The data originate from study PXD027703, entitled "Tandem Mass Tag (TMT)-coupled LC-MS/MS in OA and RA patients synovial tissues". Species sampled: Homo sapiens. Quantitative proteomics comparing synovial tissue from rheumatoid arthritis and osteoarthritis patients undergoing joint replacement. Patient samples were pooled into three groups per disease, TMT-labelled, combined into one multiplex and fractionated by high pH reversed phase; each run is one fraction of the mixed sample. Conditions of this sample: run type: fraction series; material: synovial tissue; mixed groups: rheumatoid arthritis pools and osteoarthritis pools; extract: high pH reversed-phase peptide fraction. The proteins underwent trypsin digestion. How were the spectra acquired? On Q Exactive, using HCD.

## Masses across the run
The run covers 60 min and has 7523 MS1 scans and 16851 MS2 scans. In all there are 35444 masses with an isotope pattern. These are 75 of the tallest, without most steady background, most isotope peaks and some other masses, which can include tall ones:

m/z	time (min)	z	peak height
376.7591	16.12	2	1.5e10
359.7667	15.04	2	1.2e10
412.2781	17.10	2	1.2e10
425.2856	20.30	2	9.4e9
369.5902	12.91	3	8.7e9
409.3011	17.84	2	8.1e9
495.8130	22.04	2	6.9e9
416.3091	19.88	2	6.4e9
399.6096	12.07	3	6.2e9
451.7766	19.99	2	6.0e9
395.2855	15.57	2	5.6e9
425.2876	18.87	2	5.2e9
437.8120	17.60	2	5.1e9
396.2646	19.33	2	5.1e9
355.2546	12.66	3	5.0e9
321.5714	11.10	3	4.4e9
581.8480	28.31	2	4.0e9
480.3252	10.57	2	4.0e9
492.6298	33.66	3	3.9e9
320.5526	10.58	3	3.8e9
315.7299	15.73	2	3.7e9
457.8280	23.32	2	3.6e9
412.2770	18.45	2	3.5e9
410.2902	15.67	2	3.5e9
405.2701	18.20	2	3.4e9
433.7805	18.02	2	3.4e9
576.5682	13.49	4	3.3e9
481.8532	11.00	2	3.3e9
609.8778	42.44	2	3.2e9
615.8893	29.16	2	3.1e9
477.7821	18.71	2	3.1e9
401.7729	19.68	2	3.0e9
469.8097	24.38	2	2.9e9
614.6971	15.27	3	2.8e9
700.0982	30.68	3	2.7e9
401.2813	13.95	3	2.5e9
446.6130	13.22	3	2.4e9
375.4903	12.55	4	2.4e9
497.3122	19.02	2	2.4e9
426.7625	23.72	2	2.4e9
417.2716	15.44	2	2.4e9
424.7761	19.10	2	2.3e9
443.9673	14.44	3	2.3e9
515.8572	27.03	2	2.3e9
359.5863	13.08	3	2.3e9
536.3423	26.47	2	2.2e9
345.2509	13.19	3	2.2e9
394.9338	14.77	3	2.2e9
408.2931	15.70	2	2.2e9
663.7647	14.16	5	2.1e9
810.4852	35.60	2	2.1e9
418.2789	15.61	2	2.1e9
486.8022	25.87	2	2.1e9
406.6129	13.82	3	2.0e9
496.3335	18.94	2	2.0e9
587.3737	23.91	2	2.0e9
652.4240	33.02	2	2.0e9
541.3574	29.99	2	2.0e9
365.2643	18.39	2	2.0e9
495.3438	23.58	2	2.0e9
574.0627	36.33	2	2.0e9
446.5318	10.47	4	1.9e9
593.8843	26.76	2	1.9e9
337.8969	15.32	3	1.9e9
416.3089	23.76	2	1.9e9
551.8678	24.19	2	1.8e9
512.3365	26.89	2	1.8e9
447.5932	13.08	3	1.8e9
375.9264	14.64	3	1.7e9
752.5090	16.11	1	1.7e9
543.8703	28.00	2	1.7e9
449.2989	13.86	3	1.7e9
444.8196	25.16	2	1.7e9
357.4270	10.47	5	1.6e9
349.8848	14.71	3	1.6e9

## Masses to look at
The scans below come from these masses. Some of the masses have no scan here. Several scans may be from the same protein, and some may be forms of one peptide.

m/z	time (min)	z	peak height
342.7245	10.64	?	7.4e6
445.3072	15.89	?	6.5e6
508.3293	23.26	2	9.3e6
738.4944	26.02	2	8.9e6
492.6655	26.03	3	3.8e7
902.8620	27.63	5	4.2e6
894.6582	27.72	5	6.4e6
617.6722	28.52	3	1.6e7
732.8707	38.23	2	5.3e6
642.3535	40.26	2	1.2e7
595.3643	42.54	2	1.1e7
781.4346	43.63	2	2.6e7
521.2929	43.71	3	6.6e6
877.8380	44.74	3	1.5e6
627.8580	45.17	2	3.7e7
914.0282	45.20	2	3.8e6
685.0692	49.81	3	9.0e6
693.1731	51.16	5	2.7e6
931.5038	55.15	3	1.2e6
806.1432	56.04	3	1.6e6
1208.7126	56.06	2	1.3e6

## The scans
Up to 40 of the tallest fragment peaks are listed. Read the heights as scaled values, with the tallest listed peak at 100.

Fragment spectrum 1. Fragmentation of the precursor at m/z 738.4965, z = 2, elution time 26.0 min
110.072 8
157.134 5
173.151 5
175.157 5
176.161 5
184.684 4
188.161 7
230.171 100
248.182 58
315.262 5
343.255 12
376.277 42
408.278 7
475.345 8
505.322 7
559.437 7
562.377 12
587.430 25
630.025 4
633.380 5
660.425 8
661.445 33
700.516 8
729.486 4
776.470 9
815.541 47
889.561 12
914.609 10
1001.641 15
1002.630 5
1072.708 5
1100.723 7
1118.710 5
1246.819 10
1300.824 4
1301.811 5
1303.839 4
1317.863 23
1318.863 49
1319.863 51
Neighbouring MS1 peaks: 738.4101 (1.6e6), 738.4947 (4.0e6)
Possible sequences:
1. [+229.1629]-K[+229.1629]LDVSVK[+229.1629] (prob. 99%)
Protein: Extended synaptotagmin-1 (ESYT1, Q9BSJ8)
Assignments:
ion	m/z
y1 +K[+229.1629]	376.277
y2 +V	475.345
y3 +S	562.377
y4 +V	661.445
y5 +D	776.470
y6 +L	889.561
b1 +[+229.1629]-K[+229.1629]	587.430
b2 +L	700.516
b3 +D	815.541
b4 +V	914.609
b5 +S	1001.641
a1	559.437
precursor-H2O++	729.486
intact tag	230.171

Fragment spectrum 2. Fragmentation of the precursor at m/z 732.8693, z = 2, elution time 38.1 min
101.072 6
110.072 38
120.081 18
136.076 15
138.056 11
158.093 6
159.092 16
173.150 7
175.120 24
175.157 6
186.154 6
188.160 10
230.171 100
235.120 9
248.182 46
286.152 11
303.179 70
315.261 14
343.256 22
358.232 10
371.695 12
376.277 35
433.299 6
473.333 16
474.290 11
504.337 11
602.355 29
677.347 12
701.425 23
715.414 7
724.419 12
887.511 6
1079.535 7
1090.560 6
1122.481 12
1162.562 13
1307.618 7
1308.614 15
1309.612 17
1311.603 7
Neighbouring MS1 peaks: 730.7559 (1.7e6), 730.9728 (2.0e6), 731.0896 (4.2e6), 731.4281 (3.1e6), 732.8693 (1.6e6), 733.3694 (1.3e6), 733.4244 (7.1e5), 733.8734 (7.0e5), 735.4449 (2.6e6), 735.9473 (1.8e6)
Possible sequences:
1. [+229.1629]-LMQVWC[+57.0215]DQR (prob. 99%)
Protein: Angiopoietin-related protein 2 (ANGPTL2, Q9UKU9)
Assignments:
ion	m/z
y1 +R	175.120
y2 +Q	303.179
y8	1122.481
b1 +[+229.1629]-L	343.256
b3 +MQ	602.355
b4 +V	701.425
b5 +W	887.511
b7 +C[+57.0215]D	1162.562
y1-NH3	158.093
y2-NH3	286.152
a1	315.261
imm(Q)	101.072
imm(W)	159.092
intact tag	230.171

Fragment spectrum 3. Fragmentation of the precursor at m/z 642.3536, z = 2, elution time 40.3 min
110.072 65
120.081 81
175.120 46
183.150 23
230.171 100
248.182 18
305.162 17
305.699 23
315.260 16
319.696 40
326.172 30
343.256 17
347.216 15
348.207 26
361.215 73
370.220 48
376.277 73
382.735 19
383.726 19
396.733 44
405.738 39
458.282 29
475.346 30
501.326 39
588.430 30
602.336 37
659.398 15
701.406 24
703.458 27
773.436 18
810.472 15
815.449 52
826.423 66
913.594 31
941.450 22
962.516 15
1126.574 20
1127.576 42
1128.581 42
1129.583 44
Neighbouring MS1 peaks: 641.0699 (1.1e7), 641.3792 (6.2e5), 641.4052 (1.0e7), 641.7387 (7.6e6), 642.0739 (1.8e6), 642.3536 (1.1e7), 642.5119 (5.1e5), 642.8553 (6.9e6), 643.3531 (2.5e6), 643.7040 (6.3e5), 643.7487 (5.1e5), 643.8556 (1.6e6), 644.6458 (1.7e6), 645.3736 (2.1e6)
Possible sequences:
1. [+229.1629]-LDGSVNFFR (prob. 99%)
Protein: Angiopoietin-related protein 2 (ANGPTL2, Q9UKU9)
Assignments:
ion	m/z
y1 +R	175.120
y7	826.423
y8 +D	941.450
b1 +[+229.1629]-L	343.256
b2 +D	458.282
b4 +GS	602.336
b5 +V	701.406
b6 +N	815.449
b7 +F	962.516
y2-NH3	305.162
a1	315.260
imm(F)	120.081
intact tag	230.171

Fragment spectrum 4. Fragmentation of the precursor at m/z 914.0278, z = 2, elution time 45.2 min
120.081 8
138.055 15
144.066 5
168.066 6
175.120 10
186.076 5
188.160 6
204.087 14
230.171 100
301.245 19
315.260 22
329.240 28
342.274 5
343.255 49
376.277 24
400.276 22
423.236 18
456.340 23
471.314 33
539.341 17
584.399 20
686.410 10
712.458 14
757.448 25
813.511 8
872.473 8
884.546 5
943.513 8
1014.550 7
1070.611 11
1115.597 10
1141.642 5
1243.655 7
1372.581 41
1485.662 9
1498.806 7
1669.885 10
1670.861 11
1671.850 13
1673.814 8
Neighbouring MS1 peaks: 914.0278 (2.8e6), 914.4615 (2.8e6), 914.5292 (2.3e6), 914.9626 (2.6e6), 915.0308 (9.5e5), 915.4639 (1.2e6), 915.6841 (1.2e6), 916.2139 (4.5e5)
Possible sequences:
1. [+229.1629]-VAALQTAADAFYK[+229.1629] (prob. 99%)
Protein: Vacuolar protein sorting-associated protein 16 homolog (VPS16, Q9H269)
Assignments:
ion	m/z
y1 +K[+229.1629]	376.277
y2 +Y	539.341
y3 +F	686.410
y4 +A	757.448
y5 +D	872.473
y6 +A	943.513
y7 +A	1014.550
y8 +T	1115.597
y9 +Q	1243.655
y12 +AAL	1498.806
b1 +[+229.1629]-V	329.240
b2 +A	400.276
b3 +A	471.314
b4 +L	584.399
b5 +Q	712.458
b6 +T	813.511
b7 +A	884.546
b9 +AD	1070.611
b10 +A	1141.642
a1	301.245
imm(F)	120.081
intact tag	230.171

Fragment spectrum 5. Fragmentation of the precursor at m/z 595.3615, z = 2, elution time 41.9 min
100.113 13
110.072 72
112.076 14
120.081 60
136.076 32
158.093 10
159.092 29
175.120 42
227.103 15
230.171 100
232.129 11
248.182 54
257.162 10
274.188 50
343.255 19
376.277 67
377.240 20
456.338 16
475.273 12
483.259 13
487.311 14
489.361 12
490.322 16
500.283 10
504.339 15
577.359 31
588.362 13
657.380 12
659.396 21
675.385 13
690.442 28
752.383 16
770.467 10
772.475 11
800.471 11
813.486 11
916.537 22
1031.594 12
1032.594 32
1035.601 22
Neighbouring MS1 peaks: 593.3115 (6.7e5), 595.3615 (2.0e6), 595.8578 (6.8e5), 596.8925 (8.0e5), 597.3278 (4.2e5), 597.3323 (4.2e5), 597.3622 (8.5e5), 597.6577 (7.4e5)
Possible sequences:
1. [+229.1629]-FLSLPEVR (prob. 99%)
Protein: Probable serine carboxypeptidase CPVL (CPVL, Q9H3G5)
Assignments:
ion	m/z
y1 +R	175.120
y2 +V	274.188
y4 +PE	500.283
y7 +LSL	813.486
b1 +[+229.1629]-F	377.240
b2 +L	490.322
b3 +S	577.359
b4 +L	690.442
b6 +PE	916.537
y1-NH3	158.093
y2-NH3	257.162
y4-NH3	483.259
imm(F)	120.081
intact tag	230.171

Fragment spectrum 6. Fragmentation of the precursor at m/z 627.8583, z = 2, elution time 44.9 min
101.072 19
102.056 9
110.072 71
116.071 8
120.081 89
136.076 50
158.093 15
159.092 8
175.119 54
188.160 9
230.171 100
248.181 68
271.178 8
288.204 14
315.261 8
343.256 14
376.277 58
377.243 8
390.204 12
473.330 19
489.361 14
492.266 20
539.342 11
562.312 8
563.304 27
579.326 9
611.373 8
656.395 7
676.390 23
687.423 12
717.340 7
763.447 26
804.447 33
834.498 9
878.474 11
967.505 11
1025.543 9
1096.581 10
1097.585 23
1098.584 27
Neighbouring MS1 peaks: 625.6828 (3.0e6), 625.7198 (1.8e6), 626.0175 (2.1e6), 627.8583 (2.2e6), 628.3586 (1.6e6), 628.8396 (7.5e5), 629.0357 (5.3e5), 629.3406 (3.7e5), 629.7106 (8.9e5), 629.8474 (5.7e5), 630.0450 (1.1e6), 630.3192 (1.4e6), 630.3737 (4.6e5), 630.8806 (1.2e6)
Possible sequences:
1. [+229.1629]-FN[+0.9840]ALQYLR (prob. 99%)
Protein: Lumican (LUM, P51884)
Assignments:
ion	m/z
y1 +R	175.119
y2 +L	288.204
y4 +QY	579.326
y6 +AL	763.447
y7 +N[+0.9840]	878.474
b1 +[+229.1629]-F	377.243
b2 +N[+0.9840]	492.266
b3 +A	563.304
b4 +L	676.390
b5 +Q	804.447
b6 +Y	967.505
y1-NH3	158.093
y2-NH3	271.178
imm(Q)	101.072
imm(F)	120.081
imm(Y)	136.076
intact tag	230.171

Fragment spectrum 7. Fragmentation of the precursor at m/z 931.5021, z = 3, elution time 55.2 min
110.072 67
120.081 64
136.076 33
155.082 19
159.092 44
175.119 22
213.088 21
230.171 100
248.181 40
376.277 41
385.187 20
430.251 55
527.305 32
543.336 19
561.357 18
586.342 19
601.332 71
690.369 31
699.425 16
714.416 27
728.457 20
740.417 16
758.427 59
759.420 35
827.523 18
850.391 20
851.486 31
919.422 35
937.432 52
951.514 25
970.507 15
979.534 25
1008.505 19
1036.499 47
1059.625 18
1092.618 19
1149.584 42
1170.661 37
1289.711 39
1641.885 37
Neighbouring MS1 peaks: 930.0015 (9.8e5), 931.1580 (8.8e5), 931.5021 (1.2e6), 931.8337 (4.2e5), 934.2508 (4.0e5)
Possible sequences:
1. [+229.1629]-VLQASVLDDWFPLQGGQGQVHLR (prob. 90%)
Protein: Extended synaptotagmin-1 (ESYT1, Q9BSJ8)
Assignments:
ion	m/z
y1 +R	175.119
y9	951.514
y12 +PLQ	1289.711
b5	728.457
b6 +V	827.523
b9 +LDD	1170.661
imm(H)	110.072
imm(F)	120.081
imm(W)	159.092
intact tag	230.171
Likely co-fragmented peptide: [+229.1629]-ELASQPDVDGFLVGGASLK[+229.1629]PEFVDIINAK[+229.1629] [z=4] - y1 376.277, b3 543.336, y3 561.357, b5 758.427, b7 970.507

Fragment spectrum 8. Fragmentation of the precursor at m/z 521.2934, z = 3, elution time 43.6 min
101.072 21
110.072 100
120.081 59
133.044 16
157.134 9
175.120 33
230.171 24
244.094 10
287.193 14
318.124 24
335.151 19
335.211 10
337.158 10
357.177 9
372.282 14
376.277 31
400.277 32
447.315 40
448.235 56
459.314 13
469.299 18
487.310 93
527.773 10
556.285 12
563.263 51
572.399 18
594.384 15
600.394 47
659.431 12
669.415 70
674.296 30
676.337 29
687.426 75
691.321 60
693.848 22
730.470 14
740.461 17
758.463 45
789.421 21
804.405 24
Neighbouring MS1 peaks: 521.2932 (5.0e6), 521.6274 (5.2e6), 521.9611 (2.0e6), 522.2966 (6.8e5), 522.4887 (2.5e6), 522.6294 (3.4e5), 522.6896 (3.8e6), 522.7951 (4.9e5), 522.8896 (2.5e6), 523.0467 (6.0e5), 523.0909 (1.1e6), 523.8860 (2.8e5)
Possible sequences:
1. [+229.1629]-GLSLSALQDLC[+57.0215]R (prob. 99%)
Protein: Troponin I, slow skeletal muscle (TNNI1, P19237)
Assignments:
ion	m/z
y1 +R	175.120
y2 +C[+57.0215]	335.151
y3 +L	448.235
y4 +D	563.263
y5 +Q	691.321
y6 +L	804.405
b1 +[+229.1629]-G	287.193
b2 +L	400.277
b3 +S	487.310
b4 +L	600.394
b5 +S	687.426
b6 +A	758.463
y2-NH3	318.124
y5-NH3	674.296
y5-H2O++	337.158
b3-H2O	469.299
b5-H2O	669.415
a2	372.282
a3	459.314
a4	572.399
a5	659.431
a6	730.470
int QD	244.094
int LQD	357.177
imm(Q)	101.072
imm(C(cam))	133.044
intact tag	230.171

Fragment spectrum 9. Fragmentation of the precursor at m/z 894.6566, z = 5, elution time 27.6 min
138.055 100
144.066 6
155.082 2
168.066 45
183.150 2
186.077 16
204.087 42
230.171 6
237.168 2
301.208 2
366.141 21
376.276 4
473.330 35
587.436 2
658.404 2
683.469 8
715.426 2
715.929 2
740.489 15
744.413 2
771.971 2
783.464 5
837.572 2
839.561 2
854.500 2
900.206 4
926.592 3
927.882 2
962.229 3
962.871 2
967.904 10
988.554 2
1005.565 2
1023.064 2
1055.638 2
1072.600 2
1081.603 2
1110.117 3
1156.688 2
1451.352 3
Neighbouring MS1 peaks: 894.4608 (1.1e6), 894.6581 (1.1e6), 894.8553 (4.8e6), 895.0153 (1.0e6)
Possible sequences:
1. [+229.1629]-K[+229.1629]LHINHNNLTESVGPLPK[+229.1629], glycosylated (about 1769 Da of glycan, composition uncertain), taking the precursor as the M+2 isotope peak (prob. 90%)
Protein: Lumican (LUM, P51884)
Assignments:
ion	m/z
y1 +K[+229.1629]	376.276
y2 +P	473.330
y2++	237.168
y4 +PL	683.469
y5 +G	740.489
y6 +V	839.561
y7 +S	926.592
y8 +E	1055.638
y9 +T	1156.688
b1 +[+229.1629]-K[+229.1629]	587.436
b3 +LH	837.572
b7++	658.404
b8++ +N	715.426
b9++ +L	771.971
HexNAc fragment oxonium	138.055
HexNAc fragment oxonium	144.066
HexNAc-2H2O oxonium	168.066
HexNAc-H2O oxonium	186.077
HexNAc oxonium	204.087
HexHexNAc oxonium	366.141
Y0+++	900.206
Y1+++	967.904
Y1++	1451.352
int GP	155.082
intact tag	230.171
b8++ isotope	715.929

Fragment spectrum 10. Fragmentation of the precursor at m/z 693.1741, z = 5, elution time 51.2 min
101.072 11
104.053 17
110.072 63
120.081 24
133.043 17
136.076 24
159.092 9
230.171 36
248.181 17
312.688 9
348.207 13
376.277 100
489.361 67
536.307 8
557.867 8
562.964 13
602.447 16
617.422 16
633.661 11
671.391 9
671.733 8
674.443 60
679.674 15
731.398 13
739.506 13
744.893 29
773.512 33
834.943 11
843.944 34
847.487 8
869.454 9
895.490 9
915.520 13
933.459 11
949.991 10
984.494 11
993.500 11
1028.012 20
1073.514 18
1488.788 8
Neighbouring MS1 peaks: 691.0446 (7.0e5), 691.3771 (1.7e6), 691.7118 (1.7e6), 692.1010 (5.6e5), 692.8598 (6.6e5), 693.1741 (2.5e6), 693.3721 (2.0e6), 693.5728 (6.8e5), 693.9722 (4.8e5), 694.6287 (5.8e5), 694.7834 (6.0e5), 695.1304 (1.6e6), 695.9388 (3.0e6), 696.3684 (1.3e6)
Possible sequences:
1. [+229.1629]-IQHSITAQDHQPTPDSC[+57.0215]IISMVVGQLK[+229.1629] (prob. 90%)
Protein: Nuclear transport factor 2 (NUTF2, P61970)
Assignments:
ion	m/z
y1 +K[+229.1629]	376.277
y2 +L	489.361
y3 +Q	617.422
y4 +G	674.443
y5 +V	773.512
b4++	348.207
b11	1488.788
b11++	744.893
b13++ +PT	843.944
b13+++	562.964
b15++ +PD	949.991
b15+++	633.661
b16++ +S	993.500
b17++ +C[+57.0215]	1073.514
b13-H2O++	834.943
b16-H2O++	984.494
imm(Q)	101.072
imm(M)	104.053
imm(H)	110.072
imm(C(cam))	133.043
intact tag	230.171

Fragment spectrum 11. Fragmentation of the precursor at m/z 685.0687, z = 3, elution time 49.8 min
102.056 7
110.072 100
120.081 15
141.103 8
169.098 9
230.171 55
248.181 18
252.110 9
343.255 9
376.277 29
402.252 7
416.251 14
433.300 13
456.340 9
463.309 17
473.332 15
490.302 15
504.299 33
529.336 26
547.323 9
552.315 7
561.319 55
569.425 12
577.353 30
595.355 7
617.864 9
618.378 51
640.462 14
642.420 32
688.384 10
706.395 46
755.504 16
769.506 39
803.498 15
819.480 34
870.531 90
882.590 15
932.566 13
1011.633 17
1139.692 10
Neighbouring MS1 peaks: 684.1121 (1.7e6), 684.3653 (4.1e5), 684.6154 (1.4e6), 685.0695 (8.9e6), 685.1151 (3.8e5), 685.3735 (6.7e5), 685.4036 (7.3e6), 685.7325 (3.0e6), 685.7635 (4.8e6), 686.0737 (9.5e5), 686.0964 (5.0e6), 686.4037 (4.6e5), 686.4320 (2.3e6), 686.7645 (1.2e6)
Possible sequences:
1. [+229.1629]-WLILDHNLLENSK[+229.1629] (prob. 99%)
Protein: Lumican (LUM, P51884)
Assignments:
ion	m/z
y1 +K[+229.1629]	376.277
y2 +S	463.309
y3 +N	577.353
y4 +E	706.395
y5 +L	819.480
y6 +L	932.566
b1 +[+229.1629]-W	416.251
b2 +L	529.336
b3 +I	642.420
b4 +L	755.504
b5 +D	870.531
b6++ +H	504.299
b7++ +N	561.319
b8++ +L	617.864
y4-H2O	688.384
b7-H2O++	552.315
int HN	252.110
imm(E)	102.056
imm(H)	110.072
intact tag	230.171

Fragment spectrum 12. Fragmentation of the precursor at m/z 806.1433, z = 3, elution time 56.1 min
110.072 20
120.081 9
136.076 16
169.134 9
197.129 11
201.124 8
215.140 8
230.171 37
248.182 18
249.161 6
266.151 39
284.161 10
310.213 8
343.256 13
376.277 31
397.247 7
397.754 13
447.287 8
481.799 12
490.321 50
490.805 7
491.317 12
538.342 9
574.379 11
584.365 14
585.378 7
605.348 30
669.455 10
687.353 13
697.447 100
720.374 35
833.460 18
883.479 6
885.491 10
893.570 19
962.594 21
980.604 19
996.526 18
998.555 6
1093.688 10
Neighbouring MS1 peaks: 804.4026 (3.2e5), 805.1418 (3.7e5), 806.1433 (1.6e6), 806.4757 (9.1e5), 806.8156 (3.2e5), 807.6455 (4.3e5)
Possible sequences:
1. [+229.1629]-LPSGLPVSLLTLYLDN[+0.9840]NK[+229.1629] (prob. 99%)
Protein: Lumican (LUM, P51884)
Assignments:
ion	m/z
y1 +K[+229.1629]	376.277
y2 +N	490.321
y3 +N[+0.9840]	605.348
y4 +D	720.374
y5 +L	833.460
y6 +Y	996.526
b1 +[+229.1629]-L	343.256
b4 +PSG	584.365
b5 +L	697.447
b7 +PV	893.570
b8 +S	980.604
b9 +L	1093.688
b8-H2O	962.594
a5	669.455
int PV-CO	169.134
int PV	197.129
int SL	201.124
int LT	215.140
int PVS-H2O	266.151
int PVS	284.161
int LPV	310.213
int LPVS	397.247
imm(Y)	136.076
intact tag	230.171

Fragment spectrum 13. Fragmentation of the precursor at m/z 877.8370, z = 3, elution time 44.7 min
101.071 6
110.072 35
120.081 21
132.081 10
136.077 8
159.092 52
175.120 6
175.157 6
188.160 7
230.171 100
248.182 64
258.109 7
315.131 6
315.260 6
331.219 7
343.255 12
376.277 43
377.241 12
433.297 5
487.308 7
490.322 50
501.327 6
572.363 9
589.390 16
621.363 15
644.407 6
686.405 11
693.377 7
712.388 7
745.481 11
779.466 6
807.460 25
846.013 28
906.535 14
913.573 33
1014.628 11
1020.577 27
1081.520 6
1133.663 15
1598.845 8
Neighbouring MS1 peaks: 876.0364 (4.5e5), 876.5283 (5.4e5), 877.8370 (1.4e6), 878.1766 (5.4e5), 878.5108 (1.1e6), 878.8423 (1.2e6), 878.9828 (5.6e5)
Possible sequences:
1. [+229.1629]-FLPGYVGGIQEGAVTPAGVVNK[+229.1629] (prob. 99%)
Protein: 7-dehydrocholesterol reductase (DHCR7, Q9UBM7)
Assignments:
ion	m/z
y1 +K[+229.1629]	376.277
y3 +VN	589.390
y5 +GV	745.481
y7 +PA	913.573
y8 +T	1014.628
b1 +[+229.1629]-F	377.241
b2 +L	490.322
b4 +PG	644.407
b5 +Y	807.460
b6 +V	906.535
b8 +GG	1020.577
b9 +I	1133.663
y3-NH3	572.363
a5	779.466
int QE	258.109
int QEG	315.131
imm(Q)	101.071
imm(F)	120.081
imm(Y)	136.077
intact tag	230.171

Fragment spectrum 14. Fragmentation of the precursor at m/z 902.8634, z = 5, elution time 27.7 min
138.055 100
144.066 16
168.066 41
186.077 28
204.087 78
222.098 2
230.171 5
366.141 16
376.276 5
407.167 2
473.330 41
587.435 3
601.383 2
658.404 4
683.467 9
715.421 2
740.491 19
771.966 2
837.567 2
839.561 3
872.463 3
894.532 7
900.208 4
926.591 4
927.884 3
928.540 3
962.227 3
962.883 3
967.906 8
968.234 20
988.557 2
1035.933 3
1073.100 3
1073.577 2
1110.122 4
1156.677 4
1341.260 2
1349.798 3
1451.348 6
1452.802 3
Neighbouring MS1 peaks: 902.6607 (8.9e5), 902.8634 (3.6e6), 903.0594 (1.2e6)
Possible sequences:
1. [+229.1629]-K[+229.1629]LHINHNNLTESVGPLPK[+229.1629] plus an N-glycan near 1810 Da; its composition is open, taking the precursor as the M+2 isotope peak (prob. 90%)
Protein: Lumican (LUM, P51884)
Assignments:
ion	m/z
y1 +K[+229.1629]	376.276
y2 +P	473.330
y4 +PL	683.467
y5 +G	740.491
y6 +V	839.561
y7 +S	926.591
y9 +TE	1156.677
b1 +[+229.1629]-K[+229.1629]	587.435
b3 +LH	837.567
b6++ +INH	601.383
b7++ +N	658.404
b8++ +N	715.421
b9++ +L	771.966
HexNAc fragment oxonium	138.055
HexNAc fragment oxonium	144.066
HexNAc-2H2O oxonium	168.066
HexNAc-H2O oxonium	186.077
HexNAc oxonium	204.087
HexHexNAc oxonium	366.141
Y0+++	900.208
Y1+++	967.906
Y0++	1349.798
Y1++	1451.348
intact tag	230.171
Y1+++ isotope	968.234

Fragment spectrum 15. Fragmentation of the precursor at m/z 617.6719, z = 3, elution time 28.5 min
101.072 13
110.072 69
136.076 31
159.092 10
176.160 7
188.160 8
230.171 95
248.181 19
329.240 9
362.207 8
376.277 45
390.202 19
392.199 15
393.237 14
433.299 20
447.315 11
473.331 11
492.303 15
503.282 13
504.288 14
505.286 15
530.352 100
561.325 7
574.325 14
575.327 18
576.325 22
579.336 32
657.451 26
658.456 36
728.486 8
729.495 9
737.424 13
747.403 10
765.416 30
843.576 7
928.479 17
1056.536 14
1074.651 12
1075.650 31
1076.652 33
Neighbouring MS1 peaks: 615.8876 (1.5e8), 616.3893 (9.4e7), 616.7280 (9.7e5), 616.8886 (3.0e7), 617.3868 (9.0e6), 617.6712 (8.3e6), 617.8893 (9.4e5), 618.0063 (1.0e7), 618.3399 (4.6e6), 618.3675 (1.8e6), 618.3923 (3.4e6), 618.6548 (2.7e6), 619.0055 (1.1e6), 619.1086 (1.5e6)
Possible sequences:
1. [+229.1629]-YVSWYQQHPGK[+229.1629] (prob. 99%)
Protein: Immunoglobulin lambda variable 2-11 (IGLV2-11, P01706) (or a close relative)
Assignments:
ion	m/z
y1 +K[+229.1629]	376.277
y2 +G	433.299
y3 +P	530.352
b1 +[+229.1629]-Y	393.237
b2 +V	492.303
b3 +S	579.336
b4 +W	765.416
b5 +Y	928.479
b6 +Q	1056.536
b3-H2O	561.325
b4-H2O	747.403
a4	737.424
imm(Q)	101.072
imm(H)	110.072
imm(Y)	136.076
imm(W)	159.092
intact tag	230.171

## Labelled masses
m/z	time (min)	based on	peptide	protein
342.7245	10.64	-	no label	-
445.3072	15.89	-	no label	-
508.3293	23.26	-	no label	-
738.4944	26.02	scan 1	[+229.1629]-K[+229.1629]LDVSVK[+229.1629]	ESYT1
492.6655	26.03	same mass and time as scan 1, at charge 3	[+229.1629]-K[+229.1629]LDVSVK[+229.1629]	ESYT1
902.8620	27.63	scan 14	[+229.1629]-K[+229.1629]LHINHNNLTESVGPLPK[+229.1629] plus an N-glycan near 1810 Da; its composition is open, taking the precursor as the M+2 isotope peak	LUM
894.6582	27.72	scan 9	[+229.1629]-K[+229.1629]LHINHNNLTESVGPLPK[+229.1629] plus an N-glycan near 1769 Da; its composition is open, taking the precursor as the M+2 isotope peak	LUM
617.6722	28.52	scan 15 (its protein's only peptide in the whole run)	[+229.1629]-YVSWYQQHPGK[+229.1629]	IGLV2-11 (or a close relative) (rests on one peptide)
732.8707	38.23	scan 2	[+229.1629]-LMQVWC[+57.0215]DQR	ANGPTL2
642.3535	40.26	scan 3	[+229.1629]-LDGSVNFFR	ANGPTL2
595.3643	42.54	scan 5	[+229.1629]-FLSLPEVR	CPVL
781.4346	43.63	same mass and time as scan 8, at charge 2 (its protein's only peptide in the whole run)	[+229.1629]-GLSLSALQDLC[+57.0215]R	TNNI1 (rests on one peptide)
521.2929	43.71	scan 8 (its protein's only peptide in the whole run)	[+229.1629]-GLSLSALQDLC[+57.0215]R	TNNI1 (rests on one peptide)
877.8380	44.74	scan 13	[+229.1629]-FLPGYVGGIQEGAVTPAGVVNK[+229.1629]	DHCR7
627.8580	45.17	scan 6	[+229.1629]-FN[+0.9840]ALQYLR	LUM
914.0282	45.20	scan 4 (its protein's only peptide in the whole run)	[+229.1629]-VAALQTAADAFYK[+229.1629]	VPS16 (rests on one peptide)
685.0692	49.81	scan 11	[+229.1629]-WLILDHNLLENSK[+229.1629]	LUM
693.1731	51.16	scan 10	[+229.1629]-IQHSITAQDHQPTPDSC[+57.0215]IISMVVGQLK[+229.1629]	NUTF2
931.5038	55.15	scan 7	[+229.1629]-VLQASVLDDWFPLQGGQGQVHLR	ESYT1
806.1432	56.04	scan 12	[+229.1629]-LPSGLPVSLLTLYLDN[+0.9840]NK[+229.1629]	LUM
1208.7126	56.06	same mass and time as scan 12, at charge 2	[+229.1629]-LPSGLPVSLLTLYLDN[+0.9840]NK[+229.1629]	LUM

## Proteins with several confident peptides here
- Scans 1 and 7: 2 peptides of Extended synaptotagmin-1 (ESYT1, Q9BSJ8). These scans cover residues 423-445 and 1054-1060 of its 1104 residues.
- Scans 2 and 3: 2 peptides of Angiopoietin-related protein 2 (ANGPTL2, Q9UKU9). These scans cover residues 302-310 and 323-331 of its 493 residues.
- Scans 6, 9, 11, 12 and 14: 4 peptides of Lumican (LUM, P51884). These scans cover residues 94-106, 120-137, 199-216 and 228-235 of its 338 residues.